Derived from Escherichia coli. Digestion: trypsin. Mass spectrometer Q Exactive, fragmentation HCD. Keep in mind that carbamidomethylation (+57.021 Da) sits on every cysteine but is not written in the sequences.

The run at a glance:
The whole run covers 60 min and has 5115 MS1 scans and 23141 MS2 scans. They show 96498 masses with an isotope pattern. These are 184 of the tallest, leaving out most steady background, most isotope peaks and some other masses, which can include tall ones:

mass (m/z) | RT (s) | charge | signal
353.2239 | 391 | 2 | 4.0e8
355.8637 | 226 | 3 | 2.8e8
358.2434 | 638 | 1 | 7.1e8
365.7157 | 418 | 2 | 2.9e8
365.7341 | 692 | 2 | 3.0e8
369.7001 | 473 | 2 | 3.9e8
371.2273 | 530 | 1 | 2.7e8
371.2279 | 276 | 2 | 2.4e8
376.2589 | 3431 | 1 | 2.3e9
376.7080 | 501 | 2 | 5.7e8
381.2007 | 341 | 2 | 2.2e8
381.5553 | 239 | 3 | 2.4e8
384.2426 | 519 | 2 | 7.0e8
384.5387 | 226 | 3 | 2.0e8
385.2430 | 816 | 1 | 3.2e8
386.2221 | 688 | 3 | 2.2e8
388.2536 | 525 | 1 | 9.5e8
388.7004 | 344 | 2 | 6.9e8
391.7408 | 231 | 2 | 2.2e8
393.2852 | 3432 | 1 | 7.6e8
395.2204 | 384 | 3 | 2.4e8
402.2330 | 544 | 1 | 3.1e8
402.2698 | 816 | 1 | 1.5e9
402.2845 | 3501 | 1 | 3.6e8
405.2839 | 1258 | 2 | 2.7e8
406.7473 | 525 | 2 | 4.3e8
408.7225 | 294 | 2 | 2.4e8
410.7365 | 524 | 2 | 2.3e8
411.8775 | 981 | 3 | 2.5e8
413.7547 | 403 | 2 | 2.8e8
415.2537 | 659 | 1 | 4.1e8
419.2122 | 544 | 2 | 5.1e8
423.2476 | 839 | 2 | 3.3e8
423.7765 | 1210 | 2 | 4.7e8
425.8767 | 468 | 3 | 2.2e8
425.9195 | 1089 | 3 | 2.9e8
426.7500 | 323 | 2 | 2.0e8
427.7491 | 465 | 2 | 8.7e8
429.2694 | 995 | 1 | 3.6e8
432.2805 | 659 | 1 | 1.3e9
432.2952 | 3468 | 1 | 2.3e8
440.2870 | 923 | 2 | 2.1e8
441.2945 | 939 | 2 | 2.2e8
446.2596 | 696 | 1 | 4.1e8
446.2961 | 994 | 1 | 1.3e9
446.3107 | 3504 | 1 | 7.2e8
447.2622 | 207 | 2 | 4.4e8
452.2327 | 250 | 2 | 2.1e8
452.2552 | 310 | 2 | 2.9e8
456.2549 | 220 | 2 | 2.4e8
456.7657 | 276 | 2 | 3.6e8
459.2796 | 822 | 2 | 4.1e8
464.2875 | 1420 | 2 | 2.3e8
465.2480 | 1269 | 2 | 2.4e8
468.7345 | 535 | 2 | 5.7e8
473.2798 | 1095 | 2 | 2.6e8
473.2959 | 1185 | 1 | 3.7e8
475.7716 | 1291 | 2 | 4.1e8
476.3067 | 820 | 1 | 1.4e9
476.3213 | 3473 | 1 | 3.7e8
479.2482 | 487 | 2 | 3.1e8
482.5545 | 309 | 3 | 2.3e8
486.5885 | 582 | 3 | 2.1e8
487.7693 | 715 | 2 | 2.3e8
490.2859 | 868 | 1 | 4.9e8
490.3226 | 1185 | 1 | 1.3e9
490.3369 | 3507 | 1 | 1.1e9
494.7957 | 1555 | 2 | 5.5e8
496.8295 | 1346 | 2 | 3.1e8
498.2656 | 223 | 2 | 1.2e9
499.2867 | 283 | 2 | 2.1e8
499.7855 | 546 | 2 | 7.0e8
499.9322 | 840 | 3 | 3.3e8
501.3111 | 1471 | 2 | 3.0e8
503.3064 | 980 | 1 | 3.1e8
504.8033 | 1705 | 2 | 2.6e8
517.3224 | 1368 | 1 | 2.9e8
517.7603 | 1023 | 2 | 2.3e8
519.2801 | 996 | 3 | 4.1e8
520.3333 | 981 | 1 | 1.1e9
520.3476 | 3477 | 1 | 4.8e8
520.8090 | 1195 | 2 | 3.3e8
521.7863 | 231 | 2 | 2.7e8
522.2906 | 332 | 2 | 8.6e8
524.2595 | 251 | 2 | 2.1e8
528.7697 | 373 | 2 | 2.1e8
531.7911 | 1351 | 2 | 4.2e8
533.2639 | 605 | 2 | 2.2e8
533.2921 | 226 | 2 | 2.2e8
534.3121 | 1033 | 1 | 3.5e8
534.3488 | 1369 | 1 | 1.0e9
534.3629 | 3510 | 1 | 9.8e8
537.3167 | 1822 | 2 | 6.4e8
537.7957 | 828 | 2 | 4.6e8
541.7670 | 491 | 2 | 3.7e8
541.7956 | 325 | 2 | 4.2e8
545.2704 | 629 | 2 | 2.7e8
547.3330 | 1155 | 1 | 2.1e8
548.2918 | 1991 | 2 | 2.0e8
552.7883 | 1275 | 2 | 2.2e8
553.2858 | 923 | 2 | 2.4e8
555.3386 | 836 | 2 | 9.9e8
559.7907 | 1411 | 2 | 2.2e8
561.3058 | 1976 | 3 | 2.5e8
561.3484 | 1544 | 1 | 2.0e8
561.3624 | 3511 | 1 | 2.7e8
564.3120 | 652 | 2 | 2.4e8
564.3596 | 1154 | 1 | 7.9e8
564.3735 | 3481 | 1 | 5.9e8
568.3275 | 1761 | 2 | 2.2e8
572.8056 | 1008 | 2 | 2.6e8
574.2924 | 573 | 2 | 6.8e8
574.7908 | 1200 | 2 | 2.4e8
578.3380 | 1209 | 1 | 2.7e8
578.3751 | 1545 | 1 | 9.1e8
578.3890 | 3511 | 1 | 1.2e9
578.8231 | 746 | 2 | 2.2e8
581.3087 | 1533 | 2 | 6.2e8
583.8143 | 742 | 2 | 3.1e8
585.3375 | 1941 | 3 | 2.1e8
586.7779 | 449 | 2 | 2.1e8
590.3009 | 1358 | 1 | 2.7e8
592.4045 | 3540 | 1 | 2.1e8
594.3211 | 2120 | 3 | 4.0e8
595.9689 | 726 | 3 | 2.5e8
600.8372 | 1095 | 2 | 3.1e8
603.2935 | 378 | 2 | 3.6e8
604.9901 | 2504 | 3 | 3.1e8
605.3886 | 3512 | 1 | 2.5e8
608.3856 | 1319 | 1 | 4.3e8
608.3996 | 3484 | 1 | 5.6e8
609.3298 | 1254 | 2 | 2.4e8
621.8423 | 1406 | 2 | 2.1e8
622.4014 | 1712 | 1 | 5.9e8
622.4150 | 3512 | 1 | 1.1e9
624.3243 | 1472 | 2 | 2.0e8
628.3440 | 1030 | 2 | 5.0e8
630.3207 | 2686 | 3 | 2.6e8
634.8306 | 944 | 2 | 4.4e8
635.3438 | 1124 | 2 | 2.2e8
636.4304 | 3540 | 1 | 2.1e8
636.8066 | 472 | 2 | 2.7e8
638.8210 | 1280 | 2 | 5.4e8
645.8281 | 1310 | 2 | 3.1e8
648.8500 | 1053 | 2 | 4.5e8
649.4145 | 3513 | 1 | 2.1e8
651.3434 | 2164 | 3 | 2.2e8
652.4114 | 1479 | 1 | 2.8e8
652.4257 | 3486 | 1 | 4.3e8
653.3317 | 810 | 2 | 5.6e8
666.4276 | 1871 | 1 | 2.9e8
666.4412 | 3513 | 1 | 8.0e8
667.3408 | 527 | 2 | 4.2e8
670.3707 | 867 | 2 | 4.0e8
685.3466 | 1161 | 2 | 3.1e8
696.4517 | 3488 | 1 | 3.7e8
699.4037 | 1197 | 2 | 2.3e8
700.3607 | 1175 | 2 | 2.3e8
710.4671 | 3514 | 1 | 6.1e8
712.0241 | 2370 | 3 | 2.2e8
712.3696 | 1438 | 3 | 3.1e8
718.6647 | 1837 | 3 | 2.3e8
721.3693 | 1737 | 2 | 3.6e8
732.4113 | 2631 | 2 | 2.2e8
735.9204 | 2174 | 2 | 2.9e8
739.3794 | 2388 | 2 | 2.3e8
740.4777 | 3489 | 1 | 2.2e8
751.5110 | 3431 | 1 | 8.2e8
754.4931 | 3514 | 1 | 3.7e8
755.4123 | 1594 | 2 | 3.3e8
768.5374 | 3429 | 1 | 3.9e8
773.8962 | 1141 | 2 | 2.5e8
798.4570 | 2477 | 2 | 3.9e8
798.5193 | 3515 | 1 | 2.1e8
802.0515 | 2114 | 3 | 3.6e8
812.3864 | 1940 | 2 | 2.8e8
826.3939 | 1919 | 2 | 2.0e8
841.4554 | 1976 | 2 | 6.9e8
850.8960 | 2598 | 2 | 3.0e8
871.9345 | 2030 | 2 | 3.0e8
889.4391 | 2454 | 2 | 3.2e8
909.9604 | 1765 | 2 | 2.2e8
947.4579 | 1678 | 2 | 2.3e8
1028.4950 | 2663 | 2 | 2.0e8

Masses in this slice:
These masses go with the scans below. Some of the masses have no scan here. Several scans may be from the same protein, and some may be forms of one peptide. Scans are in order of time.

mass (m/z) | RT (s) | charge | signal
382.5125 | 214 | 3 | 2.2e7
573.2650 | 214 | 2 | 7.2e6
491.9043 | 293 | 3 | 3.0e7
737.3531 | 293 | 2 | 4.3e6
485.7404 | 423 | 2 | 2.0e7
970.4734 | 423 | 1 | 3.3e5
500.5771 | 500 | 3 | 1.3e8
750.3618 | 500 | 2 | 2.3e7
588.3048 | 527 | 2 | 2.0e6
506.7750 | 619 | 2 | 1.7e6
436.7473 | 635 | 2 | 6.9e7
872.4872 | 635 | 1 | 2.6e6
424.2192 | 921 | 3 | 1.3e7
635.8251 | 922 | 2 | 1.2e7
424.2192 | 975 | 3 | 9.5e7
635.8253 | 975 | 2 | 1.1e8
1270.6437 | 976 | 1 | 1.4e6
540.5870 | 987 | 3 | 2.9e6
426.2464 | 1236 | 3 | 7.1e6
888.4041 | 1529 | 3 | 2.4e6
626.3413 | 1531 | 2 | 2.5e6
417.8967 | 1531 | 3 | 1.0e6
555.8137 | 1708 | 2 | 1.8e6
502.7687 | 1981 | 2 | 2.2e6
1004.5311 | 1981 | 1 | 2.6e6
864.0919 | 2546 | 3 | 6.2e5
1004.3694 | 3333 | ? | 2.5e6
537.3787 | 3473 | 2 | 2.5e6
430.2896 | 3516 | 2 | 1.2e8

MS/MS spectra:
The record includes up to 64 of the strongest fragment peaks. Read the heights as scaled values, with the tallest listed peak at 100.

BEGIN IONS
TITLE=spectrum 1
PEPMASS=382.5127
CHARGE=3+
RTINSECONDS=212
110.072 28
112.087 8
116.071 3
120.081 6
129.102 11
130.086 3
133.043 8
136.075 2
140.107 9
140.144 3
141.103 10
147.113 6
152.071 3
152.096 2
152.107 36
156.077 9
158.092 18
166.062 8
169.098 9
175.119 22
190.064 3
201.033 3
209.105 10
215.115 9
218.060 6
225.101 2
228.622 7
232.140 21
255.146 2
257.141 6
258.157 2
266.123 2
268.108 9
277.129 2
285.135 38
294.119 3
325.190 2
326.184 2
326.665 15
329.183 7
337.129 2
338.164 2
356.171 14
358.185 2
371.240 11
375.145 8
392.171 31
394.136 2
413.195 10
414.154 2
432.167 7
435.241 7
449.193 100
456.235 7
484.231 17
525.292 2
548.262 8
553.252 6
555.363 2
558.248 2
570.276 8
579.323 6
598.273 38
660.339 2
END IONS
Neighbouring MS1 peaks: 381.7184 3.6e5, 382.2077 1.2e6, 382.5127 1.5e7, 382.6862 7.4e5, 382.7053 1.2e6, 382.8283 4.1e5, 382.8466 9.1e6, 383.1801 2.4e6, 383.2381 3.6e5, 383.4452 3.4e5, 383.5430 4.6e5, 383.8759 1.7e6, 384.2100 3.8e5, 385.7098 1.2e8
Hits:
1. FHAGANVGCGR	0.99
Peak labels:
- imm H, 110.072
- imm R-17, 112.087
- imm F, 120.081
- imm C(cam), 133.043
- y1-17, 158.092
- y1, 175.119
- int(GC-28), 190.064
- int(HA), 209.105
- y2-17, 215.115
- int(GC), 218.060
- y4^2, 225.101
- y2, 232.140
- a2, 257.141
- y5-17^2, 266.123
- b2, 285.135
- b3-18, 338.164
- b3, 356.171
- y3-17, 375.145
- y3, 392.171
- b4, 413.195
- y4-17, 432.167
- y4, 449.193
- a5, 456.235
- b5, 484.231
- y5, 548.262
- a6, 570.276
- b6, 598.273

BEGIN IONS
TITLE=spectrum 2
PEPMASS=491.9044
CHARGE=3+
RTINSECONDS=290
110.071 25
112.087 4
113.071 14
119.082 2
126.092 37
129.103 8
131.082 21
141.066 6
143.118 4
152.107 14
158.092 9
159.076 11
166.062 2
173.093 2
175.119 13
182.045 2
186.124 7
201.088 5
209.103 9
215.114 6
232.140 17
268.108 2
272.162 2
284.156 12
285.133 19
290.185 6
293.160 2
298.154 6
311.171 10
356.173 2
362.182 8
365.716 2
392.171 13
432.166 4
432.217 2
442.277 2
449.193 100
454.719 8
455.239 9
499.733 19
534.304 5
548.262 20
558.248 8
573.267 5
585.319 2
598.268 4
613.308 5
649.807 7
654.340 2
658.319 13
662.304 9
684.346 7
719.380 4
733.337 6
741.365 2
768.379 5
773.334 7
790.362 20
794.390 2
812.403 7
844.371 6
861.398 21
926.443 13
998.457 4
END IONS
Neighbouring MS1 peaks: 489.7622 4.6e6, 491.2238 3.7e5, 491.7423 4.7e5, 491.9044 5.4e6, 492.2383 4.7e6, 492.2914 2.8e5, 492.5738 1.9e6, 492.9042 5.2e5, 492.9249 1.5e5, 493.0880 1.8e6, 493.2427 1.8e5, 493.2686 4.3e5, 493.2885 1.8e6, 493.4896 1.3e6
Compared with scan 1, the neutral mass is about 328.18 Da heavier. The peaks in common include scan 1's y1, y2, y3, y4 and y5. Shifted by that mass: scan 1's b2 to 613.308 (b5 here), b3 to 684.346 (b6 here), b4 to 741.365 (b7 here), b5 to 812.403 (b8 here), b6 to 926.443 (b9 here).
Hits:
1. GTK[Acetyl]FHAGANVGCGR	0.90
Peak labels:
- imm H, 110.071
- imm R-17, 112.087
- imm K(ac)-17, 126.092
- a2, 131.082
- b2-18, 141.066
- imm K(ac), 143.118
- y1-17, 158.092
- b2, 159.076
- y1, 175.119
- int(HA), 209.103
- y2-17, 215.114
- y2, 232.140
- int(TK[Acetyl]), 272.162
- int(FH), 285.133
- b5-18^2, 298.154
- b3-18, 311.171
- int(FHA), 356.173
- b7-18^2, 362.182
- y3, 392.171
- y4-17, 432.166
- y4, 449.193
- b9-18^2, 454.719
- int(K[Acetyl]FH), 455.239
- y10^2, 499.733
- y5, 548.262
- y11^2, 573.267
- a5, 585.319
- b5, 613.308
- y12-17^2, 649.807
- y12^2, 658.319
- y6, 662.304
- b6, 684.346
- y7, 733.337
- b7, 741.365
- y8-17, 773.334
- y8, 790.362
- b8-18, 794.390
- b8, 812.403
- y9-17, 844.371
- y9, 861.398
- b9, 926.443
- y10, 998.457

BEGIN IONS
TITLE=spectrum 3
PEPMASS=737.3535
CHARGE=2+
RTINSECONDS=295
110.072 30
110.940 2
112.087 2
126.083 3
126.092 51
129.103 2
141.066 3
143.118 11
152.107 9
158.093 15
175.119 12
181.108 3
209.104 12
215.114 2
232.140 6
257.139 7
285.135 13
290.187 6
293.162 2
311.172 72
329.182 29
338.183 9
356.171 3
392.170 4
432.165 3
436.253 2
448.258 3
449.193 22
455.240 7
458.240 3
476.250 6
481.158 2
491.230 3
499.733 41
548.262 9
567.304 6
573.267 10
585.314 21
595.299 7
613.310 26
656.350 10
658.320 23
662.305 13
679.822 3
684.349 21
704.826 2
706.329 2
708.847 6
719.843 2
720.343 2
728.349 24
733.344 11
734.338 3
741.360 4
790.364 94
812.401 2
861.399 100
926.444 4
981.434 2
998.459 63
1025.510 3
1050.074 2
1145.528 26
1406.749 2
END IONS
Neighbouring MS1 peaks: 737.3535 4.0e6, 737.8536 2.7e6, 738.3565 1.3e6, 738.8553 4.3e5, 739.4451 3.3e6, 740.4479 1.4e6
Same neutral mass as scan 2, at another charge and at about the same time. The peaks in common include scan 2's y6, y7, y8, y9, y10, y10^2, y11^2 and y12^2.
Hits:
1. GTK[Acetyl]FHAGANVGCGR	0.90
Peak labels:
- imm H, 110.072
- imm R-17, 112.087
- imm K(ac)-17, 126.092
- b2-18, 141.066
- imm K(ac), 143.118
- y1-17, 158.093
- y1, 175.119
- int(HA-28), 181.108
- int(HA), 209.104
- y2-17, 215.114
- y2, 232.140
- int(FH-28), 257.139
- int(FH), 285.135
- b3-18, 311.172
- b3, 329.182
- int(FHA), 356.171
- y3, 392.170
- y4-17, 432.165
- a4, 448.258
- y4, 449.193
- int(K[Acetyl]FH), 455.240
- b4-18, 458.240
- b4, 476.250
- y10^2, 499.733
- y5, 548.262
- y11^2, 573.267
- a5, 585.314
- b5-18, 595.299
- b5, 613.310
- a6, 656.350
- y12^2, 658.320
- y6, 662.305
- b6, 684.349
- y13^2, 708.847
- precursor-18^2, 728.349
- y7, 733.344
- y8, 790.364
- b8, 812.401
- y9, 861.399
- b9, 926.444
- y10-17, 981.434
- y10, 998.459
- b10, 1025.510
- y11, 1145.528

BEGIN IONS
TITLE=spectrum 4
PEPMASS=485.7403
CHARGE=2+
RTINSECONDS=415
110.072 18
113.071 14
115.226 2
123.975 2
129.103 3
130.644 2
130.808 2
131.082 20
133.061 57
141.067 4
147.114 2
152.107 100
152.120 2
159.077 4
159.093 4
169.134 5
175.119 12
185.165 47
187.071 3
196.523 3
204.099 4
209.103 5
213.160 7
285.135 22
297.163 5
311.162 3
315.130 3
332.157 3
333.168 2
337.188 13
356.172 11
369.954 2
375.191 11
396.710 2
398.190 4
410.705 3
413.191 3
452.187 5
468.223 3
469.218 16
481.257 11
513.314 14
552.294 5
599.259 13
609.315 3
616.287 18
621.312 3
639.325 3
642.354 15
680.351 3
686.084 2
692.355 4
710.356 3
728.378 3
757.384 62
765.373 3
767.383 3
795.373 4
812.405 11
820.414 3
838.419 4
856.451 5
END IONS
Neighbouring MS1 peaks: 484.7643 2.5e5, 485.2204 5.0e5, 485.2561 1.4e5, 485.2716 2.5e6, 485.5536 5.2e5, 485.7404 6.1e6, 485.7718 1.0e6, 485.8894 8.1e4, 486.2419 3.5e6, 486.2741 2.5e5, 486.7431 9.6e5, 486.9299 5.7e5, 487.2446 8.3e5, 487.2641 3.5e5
Hits:
1. GTK[Crotonyl]FHAGAN	0.90
Peak labels:
- imm H, 110.072
- a2, 131.082
- y1, 133.061
- b2-18, 141.067
- b2, 159.077
- y2-17, 187.071
- y2, 204.099
- b5-18^2, 311.162
- y4-17, 315.130
- y4, 332.157
- b3-18, 337.188
- int(FHA), 356.172
- b7-18^2, 375.191
- y7-17^2, 398.190
- b8-18^2, 410.705
- int(FHAG), 413.191
- y5-17, 452.187
- y5, 469.218
- int(K[Crotonyl]FH), 481.257
- int(K[Crotonyl]FHA), 552.294
- y6-17, 599.259
- y6, 616.287
- b5-18, 621.312
- b5, 639.325
- b6-18, 692.355
- b6, 710.356
- b7, 767.383
- y7-17, 795.373
- y7, 812.405
- b8-18, 820.414
- b8, 838.419

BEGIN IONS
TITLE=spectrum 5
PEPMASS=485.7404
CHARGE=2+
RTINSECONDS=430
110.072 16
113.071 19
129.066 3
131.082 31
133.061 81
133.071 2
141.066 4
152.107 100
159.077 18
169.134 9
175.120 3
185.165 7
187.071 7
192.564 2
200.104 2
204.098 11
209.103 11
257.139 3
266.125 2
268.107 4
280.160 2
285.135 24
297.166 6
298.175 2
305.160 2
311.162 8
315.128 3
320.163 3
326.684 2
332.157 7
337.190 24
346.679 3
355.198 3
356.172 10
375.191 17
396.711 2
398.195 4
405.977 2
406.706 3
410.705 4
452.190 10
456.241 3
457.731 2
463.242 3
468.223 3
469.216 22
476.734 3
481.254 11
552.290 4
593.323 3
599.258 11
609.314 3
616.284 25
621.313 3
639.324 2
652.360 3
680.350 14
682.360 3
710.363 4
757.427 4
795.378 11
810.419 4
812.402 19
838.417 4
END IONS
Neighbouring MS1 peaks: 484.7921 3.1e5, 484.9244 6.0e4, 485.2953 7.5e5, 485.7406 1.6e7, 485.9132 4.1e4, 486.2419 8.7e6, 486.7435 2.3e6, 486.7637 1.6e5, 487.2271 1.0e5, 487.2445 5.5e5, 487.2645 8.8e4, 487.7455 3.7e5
Same precursor as scan 4 and at about the same time. The peaks in common include scan 4's b6, b8, y1, y2, y4, y5, y6 and y7.
Hits:
1. GTK[Crotonyl]FHAGAN	0.90
Peak labels:
- imm H, 110.072
- int(AG), 129.066
- a2, 131.082
- y1, 133.061
- b2-18, 141.066
- b2, 159.077
- y2-17, 187.071
- int(AGA), 200.104
- y2, 204.098
- int(HA), 209.103
- int(FH-28), 257.139
- int(HAG), 266.125
- int(FH), 285.135
- int(TK[Crotonyl]), 298.175
- b5-18^2, 311.162
- y4-17, 315.128
- b5^2, 320.163
- y4, 332.157
- b3-18, 337.190
- b6-18^2, 346.679
- b3, 355.198
- int(FHA), 356.172
- b7-18^2, 375.191
- y7-17^2, 398.195
- y7^2, 406.706
- b8-18^2, 410.705
- y5-17, 452.190
- y5, 469.216
- precursor-18^2, 476.734
- int(K[Crotonyl]FH), 481.254
- int(K[Crotonyl]FHA), 552.290
- y6-17, 599.258
- y6, 616.284
- b5-18, 621.313
- b5, 639.324
- b6, 710.363
- y7-17, 795.378
- y7, 812.402
- b8, 838.417

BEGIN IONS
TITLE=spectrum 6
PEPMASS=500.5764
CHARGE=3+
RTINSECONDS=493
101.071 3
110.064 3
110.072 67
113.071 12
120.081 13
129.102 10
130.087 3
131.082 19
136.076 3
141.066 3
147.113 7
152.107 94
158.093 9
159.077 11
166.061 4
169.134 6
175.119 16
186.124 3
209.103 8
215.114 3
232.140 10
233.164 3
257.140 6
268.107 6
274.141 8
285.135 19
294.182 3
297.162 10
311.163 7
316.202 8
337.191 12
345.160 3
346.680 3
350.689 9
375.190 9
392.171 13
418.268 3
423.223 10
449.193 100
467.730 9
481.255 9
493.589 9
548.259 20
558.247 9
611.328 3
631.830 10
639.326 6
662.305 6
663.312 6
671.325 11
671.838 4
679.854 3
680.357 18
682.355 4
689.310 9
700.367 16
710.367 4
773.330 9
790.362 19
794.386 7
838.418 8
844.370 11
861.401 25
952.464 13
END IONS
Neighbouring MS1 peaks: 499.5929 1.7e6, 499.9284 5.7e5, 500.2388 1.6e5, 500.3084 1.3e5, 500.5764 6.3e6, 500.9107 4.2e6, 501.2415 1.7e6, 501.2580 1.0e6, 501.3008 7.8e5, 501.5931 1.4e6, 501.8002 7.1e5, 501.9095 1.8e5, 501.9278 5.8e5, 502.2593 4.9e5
Compared with scan 5, this peptide measures about 529.24 Da heavier. The peaks in common include that scan's b2, b5, b6 and b8. Shifted by that mass, divided by the ion's charge: that scan's y1 to 662.305 (y6 here), y4 to 861.401 (y9 here), y7^2 to 671.325 (y12^2 here).
Hits:
1. GTK[Crotonyl]FHAGANVGCGR	0.99
Peak labels:
- imm H, 110.072
- imm F, 120.081
- a2, 131.082
- b2-18, 141.066
- y1-17, 158.093
- b2, 159.077
- y1, 175.119
- int(HA), 209.103
- y2-17, 215.114
- y2, 232.140
- int(FH-28), 257.140
- int(FH), 285.135
- b5-18^2, 311.163
- b3-18, 337.191
- b6-18^2, 346.680
- b7-18^2, 375.190
- y3, 392.171
- y4, 449.193
- b9-18^2, 467.730
- int(K[Crotonyl]FH), 481.255
- y5, 548.259
- a5, 611.328
- b5, 639.326
- y6, 662.305
- b13^2, 663.312
- y12^2, 671.325
- b6, 710.367
- y8-17, 773.330
- y8, 790.362
- b8, 838.418
- y9-17, 844.370
- y9, 861.401
- b9, 952.464

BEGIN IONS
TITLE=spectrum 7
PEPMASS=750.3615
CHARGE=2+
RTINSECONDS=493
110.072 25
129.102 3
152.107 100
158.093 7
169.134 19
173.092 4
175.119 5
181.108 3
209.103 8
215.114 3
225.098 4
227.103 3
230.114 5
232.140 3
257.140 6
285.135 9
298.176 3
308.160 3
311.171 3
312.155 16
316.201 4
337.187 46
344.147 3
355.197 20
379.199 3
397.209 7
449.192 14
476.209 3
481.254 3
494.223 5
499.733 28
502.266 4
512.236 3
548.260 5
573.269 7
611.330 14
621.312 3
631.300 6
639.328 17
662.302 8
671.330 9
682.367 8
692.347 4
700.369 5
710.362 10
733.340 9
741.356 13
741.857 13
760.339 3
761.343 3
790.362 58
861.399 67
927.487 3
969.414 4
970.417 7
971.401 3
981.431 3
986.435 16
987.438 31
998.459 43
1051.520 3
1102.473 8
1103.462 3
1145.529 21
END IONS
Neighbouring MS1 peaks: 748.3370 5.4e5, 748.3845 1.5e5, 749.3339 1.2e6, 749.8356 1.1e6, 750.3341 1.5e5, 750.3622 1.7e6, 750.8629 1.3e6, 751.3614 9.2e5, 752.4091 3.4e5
The same neutral mass as scan 6, in a different charge state and at about the same time. The peaks in common include that scan's y1, y2, y4, y5, y6, y8, y9 and y12^2.
Hits:
1. GTK[Crotonyl]FHAGANVGCGR	0.99
Peak labels:
- imm H, 110.072
- y1-17, 158.093
- y1, 175.119
- int(HA-28), 181.108
- int(HA), 209.103
- y2-17, 215.114
- y2, 232.140
- int(FH-28), 257.140
- int(FH), 285.135
- int(TK[Crotonyl]), 298.176
- b3-18, 337.187
- b3, 355.197
- y4, 449.192
- int(K[Crotonyl]FH), 481.254
- y10^2, 499.733
- b4, 502.266
- y5, 548.260
- y11^2, 573.269
- a5, 611.330
- b5-18, 621.312
- b5, 639.328
- y6, 662.302
- y12^2, 671.330
- a6, 682.367
- b6-18, 692.347
- b6, 710.362
- y7, 733.340
- precursor-18^2, 741.356
- precursor-18^2 iso1, 741.857
- y8, 790.362
- y9, 861.399
- y10-17, 981.431
- y10, 998.459
- y11, 1145.529

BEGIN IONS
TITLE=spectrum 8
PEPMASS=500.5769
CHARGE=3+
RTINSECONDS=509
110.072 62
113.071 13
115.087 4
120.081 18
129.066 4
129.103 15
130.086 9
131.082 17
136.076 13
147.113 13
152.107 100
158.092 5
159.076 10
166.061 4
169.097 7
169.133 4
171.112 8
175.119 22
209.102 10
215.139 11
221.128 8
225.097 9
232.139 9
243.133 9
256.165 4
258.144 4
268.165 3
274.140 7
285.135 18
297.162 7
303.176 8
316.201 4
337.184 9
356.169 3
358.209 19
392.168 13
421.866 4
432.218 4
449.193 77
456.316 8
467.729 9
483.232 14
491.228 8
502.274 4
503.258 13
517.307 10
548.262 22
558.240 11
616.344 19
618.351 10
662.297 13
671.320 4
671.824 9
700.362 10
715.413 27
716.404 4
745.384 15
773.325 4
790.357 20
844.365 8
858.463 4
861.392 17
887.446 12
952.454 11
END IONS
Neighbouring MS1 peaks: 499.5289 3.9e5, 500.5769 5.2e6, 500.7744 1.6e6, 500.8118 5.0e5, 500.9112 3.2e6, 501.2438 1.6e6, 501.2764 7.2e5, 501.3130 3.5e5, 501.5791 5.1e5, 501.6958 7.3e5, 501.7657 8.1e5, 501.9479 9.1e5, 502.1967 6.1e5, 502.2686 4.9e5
The same neutral mass as scan 7, at another charge and at about the same time. Shared peaks include scan 7's y1, y2, y4, y5, y6, y8, y9 and y12^2.
Hits:
1. GTK[Crotonyl]FHAGANVGCGR	0.99
Peak labels:
- imm H, 110.072
- imm F, 120.081
- int(AG), 129.066
- a2, 131.082
- y1-17, 158.092
- b2, 159.076
- b3-18^2, 169.097
- y1, 175.119
- int(HA), 209.102
- y4^2, 225.097
- y2, 232.139
- int(FH), 285.135
- b3-18, 337.184
- int(FHA), 356.169
- y3, 392.168
- y4, 449.193
- b9-18^2, 467.729
- y10-17^2, 491.228
- b4, 502.274
- y5, 548.262
- y6, 662.297
- y12^2, 671.320
- y8-17, 773.325
- y8, 790.357
- y9-17, 844.365
- y9, 861.392
- b9, 952.454
Probable second peptide in the scan: AALELAEQR [z=2] - b3 256.165, y2 303.176, y3 432.218, y4 503.258, y6 745.384, y7 858.463

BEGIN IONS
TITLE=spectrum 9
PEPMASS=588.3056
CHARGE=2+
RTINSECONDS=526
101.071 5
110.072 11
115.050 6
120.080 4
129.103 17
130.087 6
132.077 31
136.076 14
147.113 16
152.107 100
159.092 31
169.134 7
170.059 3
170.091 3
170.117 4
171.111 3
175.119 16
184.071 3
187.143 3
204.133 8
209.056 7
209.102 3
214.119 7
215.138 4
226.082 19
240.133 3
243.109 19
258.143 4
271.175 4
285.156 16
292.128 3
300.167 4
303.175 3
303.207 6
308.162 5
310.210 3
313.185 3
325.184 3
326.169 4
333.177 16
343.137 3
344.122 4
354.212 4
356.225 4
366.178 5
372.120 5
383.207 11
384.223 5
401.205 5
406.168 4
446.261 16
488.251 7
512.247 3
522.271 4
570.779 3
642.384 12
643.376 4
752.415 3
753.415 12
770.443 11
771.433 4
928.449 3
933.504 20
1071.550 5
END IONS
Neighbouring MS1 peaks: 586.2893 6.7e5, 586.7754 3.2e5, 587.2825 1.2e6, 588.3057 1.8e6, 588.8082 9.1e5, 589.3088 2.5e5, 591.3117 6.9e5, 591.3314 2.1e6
Hits:
1. NQYQK[Crotonyl]LGEK	0.99
Peak labels:
- imm Q, 101.071
- y1-18, 129.103
- y1-17, 130.087
- imm Y, 136.076
- y1, 147.113
- b2-17, 226.082
- b2, 243.109
- y2-18, 258.143
- y5-17^2, 313.185
- y3, 333.177
- b3, 406.168
- y4, 446.261
- int(YQK[Crotonyl]), 488.251
- y5, 642.384
- y6-17, 753.415
- y6, 770.443
- y7, 933.504

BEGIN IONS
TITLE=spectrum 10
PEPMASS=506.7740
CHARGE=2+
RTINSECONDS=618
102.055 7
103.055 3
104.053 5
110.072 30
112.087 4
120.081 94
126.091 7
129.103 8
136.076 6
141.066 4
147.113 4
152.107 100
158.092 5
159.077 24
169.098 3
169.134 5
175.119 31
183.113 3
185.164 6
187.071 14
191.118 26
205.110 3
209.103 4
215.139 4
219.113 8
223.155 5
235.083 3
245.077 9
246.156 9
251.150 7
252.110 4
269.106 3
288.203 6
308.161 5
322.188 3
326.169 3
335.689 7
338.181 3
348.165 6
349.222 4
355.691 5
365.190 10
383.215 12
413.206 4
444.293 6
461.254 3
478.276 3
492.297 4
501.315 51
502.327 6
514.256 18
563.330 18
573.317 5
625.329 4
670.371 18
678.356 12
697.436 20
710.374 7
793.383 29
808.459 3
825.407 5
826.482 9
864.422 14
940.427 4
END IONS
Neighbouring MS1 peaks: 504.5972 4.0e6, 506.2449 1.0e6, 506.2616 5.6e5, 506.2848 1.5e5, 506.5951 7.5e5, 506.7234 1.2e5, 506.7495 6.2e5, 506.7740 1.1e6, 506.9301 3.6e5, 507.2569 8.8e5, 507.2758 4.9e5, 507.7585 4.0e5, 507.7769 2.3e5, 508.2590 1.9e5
Hits:
1. DAEK[Crotonyl]GGVLR	0.99
Peak labels:
- imm E, 102.055
- imm R-17, 112.087
- y1-17, 158.092
- a2, 159.077
- y1, 175.119
- b2, 187.071
- y2, 288.203
- y6^2, 349.222
- y4, 444.293
- y5, 501.315
- y6, 697.436
- y7, 826.482

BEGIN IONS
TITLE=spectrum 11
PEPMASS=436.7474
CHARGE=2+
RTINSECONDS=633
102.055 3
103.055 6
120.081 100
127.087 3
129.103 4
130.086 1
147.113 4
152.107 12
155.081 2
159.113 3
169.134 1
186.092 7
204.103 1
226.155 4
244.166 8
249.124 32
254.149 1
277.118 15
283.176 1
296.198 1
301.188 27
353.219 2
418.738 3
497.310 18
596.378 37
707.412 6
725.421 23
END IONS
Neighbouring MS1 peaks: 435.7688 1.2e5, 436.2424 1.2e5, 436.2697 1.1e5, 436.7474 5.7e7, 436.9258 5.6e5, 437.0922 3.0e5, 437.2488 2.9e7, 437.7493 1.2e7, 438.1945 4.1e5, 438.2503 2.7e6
Hits:
1. FEVK[Crotonyl]GPK	0.99
Peak labels:
- imm E, 102.055
- imm F, 120.081
- int(GP-28), 127.087
- y1-18, 129.103
- y1-17, 130.086
- y1, 147.113
- int(GP), 155.081
- y2-18, 226.155
- y2, 244.166
- a2, 249.124
- int(K[Crotonyl]G), 254.149
- b2, 277.118
- y3-18, 283.176
- int(VK[Crotonyl]), 296.198
- y3, 301.188
- int(VK[Crotonyl]G), 353.219
- y4, 497.310
- y5, 596.378
- y6-18, 707.412
- y6, 725.421

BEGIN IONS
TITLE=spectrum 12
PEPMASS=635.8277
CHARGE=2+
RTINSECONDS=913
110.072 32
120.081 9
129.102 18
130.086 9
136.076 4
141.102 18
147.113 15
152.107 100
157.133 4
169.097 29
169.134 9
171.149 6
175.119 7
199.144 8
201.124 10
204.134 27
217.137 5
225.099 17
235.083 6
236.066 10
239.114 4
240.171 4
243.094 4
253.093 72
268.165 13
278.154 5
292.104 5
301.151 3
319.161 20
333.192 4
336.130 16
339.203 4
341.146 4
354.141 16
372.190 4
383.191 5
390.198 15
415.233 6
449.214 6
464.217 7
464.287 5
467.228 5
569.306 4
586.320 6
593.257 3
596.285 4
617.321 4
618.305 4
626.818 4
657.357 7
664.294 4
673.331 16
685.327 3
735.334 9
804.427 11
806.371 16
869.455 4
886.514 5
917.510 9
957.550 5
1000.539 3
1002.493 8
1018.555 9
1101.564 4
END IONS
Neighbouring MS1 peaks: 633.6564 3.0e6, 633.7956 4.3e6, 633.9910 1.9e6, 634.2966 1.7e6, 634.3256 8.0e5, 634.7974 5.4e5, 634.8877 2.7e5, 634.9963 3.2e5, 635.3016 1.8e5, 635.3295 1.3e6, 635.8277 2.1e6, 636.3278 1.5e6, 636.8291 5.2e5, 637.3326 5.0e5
Hits:
1. DHTLFAK[Crotonyl]ADGK	0.99
Peak labels:
- imm H, 110.072
- imm F, 120.081
- y1-18, 129.102
- y1-17, 130.086
- y1, 147.113
- y2, 204.134
- a2, 225.099
- b2-18, 235.083
- int(HT), 239.114
- int(AK[Crotonyl]-28), 240.171
- b2, 253.093
- int(AK[Crotonyl]), 268.165
- y3-18, 301.151
- y3, 319.161
- b3-18, 336.130
- int(AK[Crotonyl]A), 339.203
- b3, 354.141
- y4-18, 372.190
- int(K[Crotonyl]AD), 383.191
- y4, 390.198
- int(FAK[Crotonyl]), 415.233
- b4-18, 449.214
- b4, 467.228
- y10-18^2, 569.306
- y5, 586.320
- b5-18, 596.285
- precursor-18^2, 626.818
- y6, 657.357
- b6, 685.327
- y7, 804.427
- y8, 917.510
- y9-18, 1000.539
- y9, 1018.555

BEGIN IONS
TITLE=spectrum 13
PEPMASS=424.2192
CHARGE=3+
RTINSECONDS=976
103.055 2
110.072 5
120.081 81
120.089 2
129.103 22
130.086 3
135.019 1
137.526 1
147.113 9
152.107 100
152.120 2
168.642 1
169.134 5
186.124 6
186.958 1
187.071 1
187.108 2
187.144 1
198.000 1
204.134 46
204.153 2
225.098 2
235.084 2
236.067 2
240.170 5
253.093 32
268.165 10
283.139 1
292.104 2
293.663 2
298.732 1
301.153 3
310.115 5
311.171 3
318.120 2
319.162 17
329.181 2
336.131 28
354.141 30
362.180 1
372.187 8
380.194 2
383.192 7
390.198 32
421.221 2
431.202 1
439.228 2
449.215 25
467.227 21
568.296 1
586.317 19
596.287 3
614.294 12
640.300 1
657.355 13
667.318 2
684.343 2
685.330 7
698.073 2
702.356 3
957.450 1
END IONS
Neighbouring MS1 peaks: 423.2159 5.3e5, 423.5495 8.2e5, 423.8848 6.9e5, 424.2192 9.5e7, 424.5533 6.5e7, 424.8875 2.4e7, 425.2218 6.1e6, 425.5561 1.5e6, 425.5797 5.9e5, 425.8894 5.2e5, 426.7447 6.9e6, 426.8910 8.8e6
The same neutral mass as scan 12, at another charge. The peaks in common include scan 12's b4, b6, y1, y2, y3, y4, y5 and y6.
Hits:
1. DHTLFAK[Crotonyl]ADGK	0.99
Peak labels:
- imm H, 110.072
- imm F, 120.081
- y1-18, 129.103
- y1-17, 130.086
- y1, 147.113
- y2-18, 186.124
- int(AD), 187.071
- y2-17, 187.108
- y2, 204.134
- a2, 225.098
- b2-18, 235.084
- int(AK[Crotonyl]-28), 240.170
- b2, 253.093
- int(AK[Crotonyl]), 268.165
- y5^2, 293.663
- y3-18, 301.153
- y3, 319.162
- y6^2, 329.181
- b3-18, 336.131
- b3, 354.141
- y4-18, 372.187
- int(K[Crotonyl]AD), 383.192
- y4, 390.198
- a4, 439.228
- b4-18, 449.215
- b4, 467.227
- y5, 586.317
- b5-18, 596.287
- b5, 614.294
- y6, 657.355
- b6-18, 667.318
- b6, 685.330

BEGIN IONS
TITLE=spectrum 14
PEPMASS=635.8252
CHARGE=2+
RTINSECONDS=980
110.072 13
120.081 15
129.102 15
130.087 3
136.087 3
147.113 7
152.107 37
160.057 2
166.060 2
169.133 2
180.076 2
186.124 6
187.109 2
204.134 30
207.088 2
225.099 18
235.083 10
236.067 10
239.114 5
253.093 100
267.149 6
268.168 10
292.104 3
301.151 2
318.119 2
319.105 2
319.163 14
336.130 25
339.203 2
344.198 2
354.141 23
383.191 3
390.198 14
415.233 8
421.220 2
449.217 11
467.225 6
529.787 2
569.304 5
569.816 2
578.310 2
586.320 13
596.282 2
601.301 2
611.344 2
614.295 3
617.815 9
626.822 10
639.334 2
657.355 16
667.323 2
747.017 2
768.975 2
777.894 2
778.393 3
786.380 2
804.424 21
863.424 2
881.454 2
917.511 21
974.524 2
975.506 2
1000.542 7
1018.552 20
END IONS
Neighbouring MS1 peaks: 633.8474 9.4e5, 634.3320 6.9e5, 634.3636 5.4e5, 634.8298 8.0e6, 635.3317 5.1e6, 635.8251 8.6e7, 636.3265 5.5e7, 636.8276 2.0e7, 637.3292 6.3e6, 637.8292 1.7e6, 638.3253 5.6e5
The same neutral mass as scan 13, in a different charge state and at about the same time. The peaks in common include scan 13's b4, b5, y1, y2, y3, y4, y5 and y6.
Hits:
1. DHTLFAK[Crotonyl]ADGK	0.99
Peak labels:
- imm H, 110.072
- imm F, 120.081
- y1-18, 129.102
- y1-17, 130.087
- y1, 147.113
- y2-18, 186.124
- y2-17, 187.109
- y2, 204.134
- a2, 225.099
- b2-18, 235.083
- int(HT), 239.114
- b2, 253.093
- int(AK[Crotonyl]), 268.168
- y3-18, 301.151
- y3, 319.163
- b3-18, 336.130
- int(AK[Crotonyl]A), 339.203
- b3, 354.141
- int(K[Crotonyl]AD), 383.191
- y4, 390.198
- int(FAK[Crotonyl]), 415.233
- b4-18, 449.217
- b4, 467.225
- y10^2, 578.310
- y5, 586.320
- b5-18, 596.282
- b5, 614.295
- precursor-18^2, 626.822
- y6, 657.355
- b6-18, 667.323
- y7, 804.424
- b7, 881.454
- y8, 917.511
- y9-18, 1000.542
- y9, 1018.552

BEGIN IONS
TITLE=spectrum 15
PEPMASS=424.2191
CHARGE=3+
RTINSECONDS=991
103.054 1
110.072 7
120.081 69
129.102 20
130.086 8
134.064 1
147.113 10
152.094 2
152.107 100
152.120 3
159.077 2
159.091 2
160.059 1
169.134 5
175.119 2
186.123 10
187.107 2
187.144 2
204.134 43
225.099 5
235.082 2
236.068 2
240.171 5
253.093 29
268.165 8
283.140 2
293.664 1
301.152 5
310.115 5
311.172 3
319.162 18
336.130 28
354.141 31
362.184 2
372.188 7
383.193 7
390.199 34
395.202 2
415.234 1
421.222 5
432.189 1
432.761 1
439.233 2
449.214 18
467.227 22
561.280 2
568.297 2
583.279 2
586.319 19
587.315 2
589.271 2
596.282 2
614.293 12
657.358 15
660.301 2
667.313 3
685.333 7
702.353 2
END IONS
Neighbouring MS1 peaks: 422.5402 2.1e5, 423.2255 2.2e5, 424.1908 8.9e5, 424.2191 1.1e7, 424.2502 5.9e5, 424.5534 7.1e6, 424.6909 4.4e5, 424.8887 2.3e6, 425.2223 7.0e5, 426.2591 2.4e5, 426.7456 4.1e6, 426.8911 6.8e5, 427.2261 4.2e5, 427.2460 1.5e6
Same precursor as scan 13 and at about the same time. Recurring here: that scan's b6, y1, y2, y3, y4, y5, y5^2 and y6.
Hits:
1. DHTLFAK[Crotonyl]ADGK	0.99
Peak labels:
- imm H, 110.072
- imm F, 120.081
- y1-18, 129.102
- y1-17, 130.086
- y1, 147.113
- y2-18, 186.123
- y2-17, 187.107
- y2, 204.134
- a2, 225.099
- b2-18, 235.082
- int(AK[Crotonyl]-28), 240.171
- b2, 253.093
- int(AK[Crotonyl]), 268.165
- y5^2, 293.664
- y3-18, 301.152
- y3, 319.162
- b3-18, 336.130
- b3, 354.141
- y4-18, 372.188
- int(K[Crotonyl]AD), 383.193
- y4, 390.199
- int(FAK[Crotonyl]), 415.234
- a4, 439.233
- b4-18, 449.214
- b4, 467.227
- y5, 586.319
- b5-18, 596.282
- b5, 614.293
- y6, 657.358
- b6, 685.333

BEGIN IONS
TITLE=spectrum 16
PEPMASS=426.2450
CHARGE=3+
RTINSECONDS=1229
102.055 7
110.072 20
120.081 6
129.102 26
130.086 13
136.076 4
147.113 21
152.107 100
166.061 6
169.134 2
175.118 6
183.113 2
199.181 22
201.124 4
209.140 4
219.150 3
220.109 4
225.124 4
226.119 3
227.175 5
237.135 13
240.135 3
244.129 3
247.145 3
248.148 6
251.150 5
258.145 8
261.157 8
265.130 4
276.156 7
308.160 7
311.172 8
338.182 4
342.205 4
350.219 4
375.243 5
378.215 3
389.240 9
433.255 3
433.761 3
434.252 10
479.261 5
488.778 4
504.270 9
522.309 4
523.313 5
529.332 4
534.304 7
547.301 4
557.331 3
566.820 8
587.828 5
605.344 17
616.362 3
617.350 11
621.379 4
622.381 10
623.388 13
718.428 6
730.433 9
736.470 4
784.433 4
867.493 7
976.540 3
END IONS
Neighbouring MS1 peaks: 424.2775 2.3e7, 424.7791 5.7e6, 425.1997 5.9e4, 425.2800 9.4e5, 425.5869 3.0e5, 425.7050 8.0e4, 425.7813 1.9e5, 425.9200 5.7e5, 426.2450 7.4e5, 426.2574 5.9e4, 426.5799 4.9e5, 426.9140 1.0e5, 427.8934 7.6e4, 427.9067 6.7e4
Hits: unidentified

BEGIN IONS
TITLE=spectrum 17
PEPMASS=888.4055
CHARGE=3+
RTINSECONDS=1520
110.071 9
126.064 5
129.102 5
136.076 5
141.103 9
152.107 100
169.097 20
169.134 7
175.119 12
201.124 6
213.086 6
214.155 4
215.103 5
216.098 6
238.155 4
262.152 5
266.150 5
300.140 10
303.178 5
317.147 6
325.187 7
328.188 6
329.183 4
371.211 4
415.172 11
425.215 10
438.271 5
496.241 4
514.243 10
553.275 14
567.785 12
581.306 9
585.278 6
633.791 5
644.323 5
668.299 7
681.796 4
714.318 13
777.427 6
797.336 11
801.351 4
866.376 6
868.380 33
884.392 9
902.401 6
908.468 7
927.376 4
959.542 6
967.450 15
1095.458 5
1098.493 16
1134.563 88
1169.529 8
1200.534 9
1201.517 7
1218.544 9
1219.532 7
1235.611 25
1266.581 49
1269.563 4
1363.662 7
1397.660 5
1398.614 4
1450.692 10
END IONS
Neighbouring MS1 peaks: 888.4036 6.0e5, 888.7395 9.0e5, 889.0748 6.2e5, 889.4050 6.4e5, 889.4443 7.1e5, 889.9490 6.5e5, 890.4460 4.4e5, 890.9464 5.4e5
Hits:
1. NYHVAESTPDSK[Crotonyl]PAMVAEDYTNR	0.99
Peak labels:
- imm H, 110.071
- imm Y, 136.076
- y1, 175.119
- int(PAM), 300.140
- b3, 415.172
- int(PDSK[Crotonyl]), 496.241
- b4, 514.243
- y4, 553.275
- b5, 585.278
- y11^2, 633.791
- y5, 668.299
- b6, 714.318
- y6, 797.336
- b7, 801.351
- y7, 868.380
- b8-18, 884.392
- b8, 902.401
- y8, 967.450
- y9, 1098.493
- y10, 1169.529
- b11, 1201.517
- y11, 1266.581

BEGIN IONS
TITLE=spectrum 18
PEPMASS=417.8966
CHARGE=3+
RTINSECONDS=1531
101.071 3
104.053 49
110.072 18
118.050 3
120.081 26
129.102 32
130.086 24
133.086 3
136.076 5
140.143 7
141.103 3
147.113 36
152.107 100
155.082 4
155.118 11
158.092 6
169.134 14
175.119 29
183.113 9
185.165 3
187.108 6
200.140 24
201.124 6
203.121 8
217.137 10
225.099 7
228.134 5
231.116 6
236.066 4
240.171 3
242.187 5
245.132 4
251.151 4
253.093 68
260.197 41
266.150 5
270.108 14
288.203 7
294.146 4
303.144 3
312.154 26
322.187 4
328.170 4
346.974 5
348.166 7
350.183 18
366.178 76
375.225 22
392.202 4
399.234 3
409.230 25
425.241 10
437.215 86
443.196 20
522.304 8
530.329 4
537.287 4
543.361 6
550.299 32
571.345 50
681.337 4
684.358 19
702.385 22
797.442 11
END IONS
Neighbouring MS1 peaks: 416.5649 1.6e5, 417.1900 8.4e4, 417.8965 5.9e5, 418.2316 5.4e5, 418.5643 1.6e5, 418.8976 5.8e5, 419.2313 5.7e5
Hits:
1. DHLALMK[Crotonyl]DLK	0.99
Peak labels:
- imm M, 104.053
- imm H, 110.072
- y1-18, 129.102
- y1-17, 130.086
- y1, 147.113
- int(LM-28), 217.137
- a2, 225.099
- y2-18, 242.187
- int(LM), 245.132
- int(HL), 251.151
- b2, 253.093
- y2, 260.197
- int(K[Crotonyl]D), 312.154
- int(HLA), 322.187
- int(MK[Crotonyl]), 328.170
- b3-18, 348.166
- b3, 366.178
- y3, 375.225
- y6-18^2, 399.234
- int(K[Crotonyl]DL), 425.241
- b4, 437.215
- int(MK[Crotonyl]D), 443.196
- a5, 522.304
- b5, 550.299
- y4, 571.345
- b6, 681.337
- y5, 702.385

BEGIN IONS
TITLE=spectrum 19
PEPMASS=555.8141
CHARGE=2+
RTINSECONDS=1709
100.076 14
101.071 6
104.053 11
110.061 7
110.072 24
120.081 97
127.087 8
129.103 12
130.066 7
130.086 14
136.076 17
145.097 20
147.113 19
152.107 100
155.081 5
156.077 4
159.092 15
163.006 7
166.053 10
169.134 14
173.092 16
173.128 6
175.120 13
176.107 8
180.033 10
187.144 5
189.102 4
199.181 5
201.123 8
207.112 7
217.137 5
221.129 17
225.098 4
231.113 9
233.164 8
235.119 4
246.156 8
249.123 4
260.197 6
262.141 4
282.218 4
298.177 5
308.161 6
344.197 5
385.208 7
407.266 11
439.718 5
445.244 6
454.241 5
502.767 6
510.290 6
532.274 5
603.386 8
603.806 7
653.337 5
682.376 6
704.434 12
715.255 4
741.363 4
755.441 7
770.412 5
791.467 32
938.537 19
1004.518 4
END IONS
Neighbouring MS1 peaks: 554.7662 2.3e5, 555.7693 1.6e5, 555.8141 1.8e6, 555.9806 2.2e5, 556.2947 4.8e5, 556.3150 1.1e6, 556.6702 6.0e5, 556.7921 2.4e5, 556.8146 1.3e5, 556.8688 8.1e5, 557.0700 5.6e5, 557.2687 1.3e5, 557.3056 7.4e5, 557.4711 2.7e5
Hits:
1. ATFSTK[Crotonyl]FLK	0.90
Peak labels:
- imm F, 120.081
- y1-18, 129.103
- y1-17, 130.086
- a2, 145.097
- y1, 147.113
- b2-18, 155.081
- b2, 173.092
- y2, 260.197
- int(STK[Crotonyl]), 385.208
- y3, 407.266
- int(TK[Crotonyl]F), 445.244
- int(FSTK[Crotonyl]), 532.274
- y4, 603.386
- y5, 704.434
- y6, 791.467
- y7, 938.537

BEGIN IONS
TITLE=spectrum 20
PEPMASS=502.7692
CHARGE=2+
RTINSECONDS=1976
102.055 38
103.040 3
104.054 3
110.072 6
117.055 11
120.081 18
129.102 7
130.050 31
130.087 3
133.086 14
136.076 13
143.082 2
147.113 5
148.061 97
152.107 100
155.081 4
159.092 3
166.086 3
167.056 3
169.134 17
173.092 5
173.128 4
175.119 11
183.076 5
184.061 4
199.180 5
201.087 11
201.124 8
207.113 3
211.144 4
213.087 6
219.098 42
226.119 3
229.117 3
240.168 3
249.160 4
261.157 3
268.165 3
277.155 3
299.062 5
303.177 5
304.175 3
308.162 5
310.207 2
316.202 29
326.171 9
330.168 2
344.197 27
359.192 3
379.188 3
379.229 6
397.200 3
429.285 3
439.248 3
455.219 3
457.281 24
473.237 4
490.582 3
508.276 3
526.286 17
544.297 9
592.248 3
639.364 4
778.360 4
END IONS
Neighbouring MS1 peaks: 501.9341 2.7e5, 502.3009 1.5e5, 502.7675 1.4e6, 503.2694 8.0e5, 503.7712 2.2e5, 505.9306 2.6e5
Hits:
1. K[Crotonyl]FISIEAE	0.90
Peak labels:
- imm E, 102.055
- imm F, 120.081
- y1-18, 130.050
- y1, 148.061
- a1, 169.134
- int(IS-28), 173.128
- y2-18, 201.087
- int(IS), 201.124
- y2, 219.098
- a2, 316.202
- int(SIE), 330.168
- b2, 344.197
- a3, 429.285
- b3, 457.281

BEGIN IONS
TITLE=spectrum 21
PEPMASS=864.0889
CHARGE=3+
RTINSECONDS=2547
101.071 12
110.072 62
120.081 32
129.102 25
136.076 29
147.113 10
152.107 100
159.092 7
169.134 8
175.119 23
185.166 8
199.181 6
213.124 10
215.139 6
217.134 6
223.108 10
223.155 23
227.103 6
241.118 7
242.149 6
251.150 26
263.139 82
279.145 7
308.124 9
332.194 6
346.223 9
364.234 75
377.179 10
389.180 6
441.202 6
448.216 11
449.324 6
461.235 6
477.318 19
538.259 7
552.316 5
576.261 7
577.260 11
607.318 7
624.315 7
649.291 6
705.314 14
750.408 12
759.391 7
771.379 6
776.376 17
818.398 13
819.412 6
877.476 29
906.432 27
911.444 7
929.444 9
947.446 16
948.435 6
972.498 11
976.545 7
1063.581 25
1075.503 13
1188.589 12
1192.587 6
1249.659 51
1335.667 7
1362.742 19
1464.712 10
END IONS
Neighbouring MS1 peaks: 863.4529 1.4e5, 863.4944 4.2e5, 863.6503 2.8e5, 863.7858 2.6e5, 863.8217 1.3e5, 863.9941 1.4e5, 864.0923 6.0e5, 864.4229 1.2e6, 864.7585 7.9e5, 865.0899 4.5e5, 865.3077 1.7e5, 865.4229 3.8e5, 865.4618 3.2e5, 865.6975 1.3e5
Hits:
1. SYGVGNAPQNK[Crotonyl]AFLQELQEASDR	0.99
Peak labels:
- imm Q, 101.071
- imm F, 120.081
- imm Y, 136.076
- y1, 175.119
- a2, 223.108
- b3, 308.124
- y3, 377.179
- b4-18, 389.180
- y4, 448.216
- y9^2, 538.259
- y5, 577.260
- int(PQNK[Crotonyl]A), 607.318
- b7, 649.291
- y6, 705.314
- y7, 818.398
- y8-18, 929.444
- y8, 947.446
- y9, 1075.503
- y10, 1188.589
- y11, 1335.667
Probable second peptide in the scan: LIHIWSVPVEYLTR [z=2] - b3 364.234, b4 477.318, y4 552.316, y7 877.476, y8 976.545, y9 1063.581, y10 1249.659, y11 1362.742

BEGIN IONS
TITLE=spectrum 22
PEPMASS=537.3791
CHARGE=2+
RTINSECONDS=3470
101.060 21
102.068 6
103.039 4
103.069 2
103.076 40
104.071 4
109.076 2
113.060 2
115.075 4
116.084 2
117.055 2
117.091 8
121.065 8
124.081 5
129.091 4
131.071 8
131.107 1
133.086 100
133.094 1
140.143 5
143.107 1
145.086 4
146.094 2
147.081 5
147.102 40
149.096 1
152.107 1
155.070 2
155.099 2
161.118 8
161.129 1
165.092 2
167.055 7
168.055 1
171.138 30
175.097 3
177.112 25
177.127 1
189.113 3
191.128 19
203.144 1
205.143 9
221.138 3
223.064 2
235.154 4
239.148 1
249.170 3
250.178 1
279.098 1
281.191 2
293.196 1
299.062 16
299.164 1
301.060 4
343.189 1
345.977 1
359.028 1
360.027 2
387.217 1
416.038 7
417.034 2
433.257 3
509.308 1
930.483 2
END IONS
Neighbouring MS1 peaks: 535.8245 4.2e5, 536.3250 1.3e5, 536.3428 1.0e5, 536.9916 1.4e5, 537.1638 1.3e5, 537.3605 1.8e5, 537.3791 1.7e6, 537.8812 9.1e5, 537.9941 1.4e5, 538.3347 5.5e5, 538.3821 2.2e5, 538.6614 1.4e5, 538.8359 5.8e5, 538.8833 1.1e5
Hits: unassigned

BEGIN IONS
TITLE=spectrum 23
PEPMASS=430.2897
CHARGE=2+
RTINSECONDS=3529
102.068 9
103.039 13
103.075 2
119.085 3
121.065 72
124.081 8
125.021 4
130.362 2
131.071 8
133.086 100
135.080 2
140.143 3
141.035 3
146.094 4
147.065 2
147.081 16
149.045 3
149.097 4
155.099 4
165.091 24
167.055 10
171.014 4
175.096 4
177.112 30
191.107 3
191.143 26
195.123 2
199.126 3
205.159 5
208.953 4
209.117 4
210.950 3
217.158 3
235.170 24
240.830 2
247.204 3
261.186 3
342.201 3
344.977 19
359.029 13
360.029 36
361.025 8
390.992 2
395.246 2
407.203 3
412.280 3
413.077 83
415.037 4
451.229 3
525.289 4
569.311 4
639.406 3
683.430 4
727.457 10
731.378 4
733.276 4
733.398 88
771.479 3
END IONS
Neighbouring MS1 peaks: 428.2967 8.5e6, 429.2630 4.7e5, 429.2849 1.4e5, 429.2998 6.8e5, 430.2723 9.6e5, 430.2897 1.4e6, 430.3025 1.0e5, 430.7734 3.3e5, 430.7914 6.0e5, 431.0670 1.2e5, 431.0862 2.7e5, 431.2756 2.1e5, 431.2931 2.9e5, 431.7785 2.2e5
Hits: no peptide assigned

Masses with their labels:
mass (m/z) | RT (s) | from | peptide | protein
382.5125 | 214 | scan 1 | FHAGANVGCGR | rpmA
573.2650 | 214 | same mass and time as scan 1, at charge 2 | FHAGANVGCGR | rpmA
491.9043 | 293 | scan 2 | GTK[Acetyl]FHAGANVGCGR | rpmA
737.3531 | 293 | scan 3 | GTK[Acetyl]FHAGANVGCGR | rpmA
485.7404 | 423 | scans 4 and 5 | GTK[Crotonyl]FHAGAN | rpmA
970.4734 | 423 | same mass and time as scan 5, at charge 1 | GTK[Crotonyl]FHAGAN | rpmA
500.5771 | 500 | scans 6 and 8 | GTK[Crotonyl]FHAGANVGCGR | rpmA
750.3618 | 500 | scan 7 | GTK[Crotonyl]FHAGANVGCGR | rpmA
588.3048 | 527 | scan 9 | NQYQK[Crotonyl]LGEK | rlmL
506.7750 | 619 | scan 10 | DAEK[Crotonyl]GGVLR | mqo
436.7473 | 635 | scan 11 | FEVK[Crotonyl]GPK | rpmA
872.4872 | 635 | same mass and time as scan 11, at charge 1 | FEVK[Crotonyl]GPK | rpmA
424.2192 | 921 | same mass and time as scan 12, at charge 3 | DHTLFAK[Crotonyl]ADGK | rpmA
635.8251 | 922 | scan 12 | DHTLFAK[Crotonyl]ADGK | rpmA
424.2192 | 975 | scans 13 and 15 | DHTLFAK[Crotonyl]ADGK | rpmA
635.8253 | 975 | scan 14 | DHTLFAK[Crotonyl]ADGK | rpmA
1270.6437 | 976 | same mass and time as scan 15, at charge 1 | DHTLFAK[Crotonyl]ADGK | rpmA
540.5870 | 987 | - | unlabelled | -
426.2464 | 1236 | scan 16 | unlabelled | -
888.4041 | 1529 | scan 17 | NYHVAESTPDSK[Crotonyl]PAMVAEDYTNR | rlmL
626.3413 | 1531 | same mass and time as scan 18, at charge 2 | DHLALMK[Crotonyl]DLK | rlmL
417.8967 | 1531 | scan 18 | DHLALMK[Crotonyl]DLK | rlmL
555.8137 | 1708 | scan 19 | ATFSTK[Crotonyl]FLK | mqo
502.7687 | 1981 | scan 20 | K[Crotonyl]FISIEAE | rpmA
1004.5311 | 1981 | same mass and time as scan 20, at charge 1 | K[Crotonyl]FISIEAE | rpmA
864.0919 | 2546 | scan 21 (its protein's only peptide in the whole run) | SYGVGNAPQNK[Crotonyl]AFLQELQEASDR | ansA (rests on one peptide)
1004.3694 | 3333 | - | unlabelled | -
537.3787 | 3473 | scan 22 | unlabelled | -
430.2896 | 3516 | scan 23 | probably a PEG-type polymer or detergent, in a series with steps of C2H4O | -

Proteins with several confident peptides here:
- Scans 1, 2, 3, 4, 5, 6, 7, 8, 11, 12, 13, 14, 15 and 20: 6 peptides of Large ribosomal subunit protein bL27 (rpmA, P0A7M0). These scans cover residues 42-66, 69-75 and 78-85 of its 85 residues.
- Scans 9, 17 and 18: 3 peptides of Ribosomal RNA large subunit methyltransferase K/L (rlmL, P75864). These scans cover residues 376-398, 489-497 and 634-643 of its 702 residues.
- Scans 10 and 19: 2 peptides of Malate:quinone oxidoreductase (mqo, P33940). These scans cover residues 345-353 and 428-436 of its 548 residues.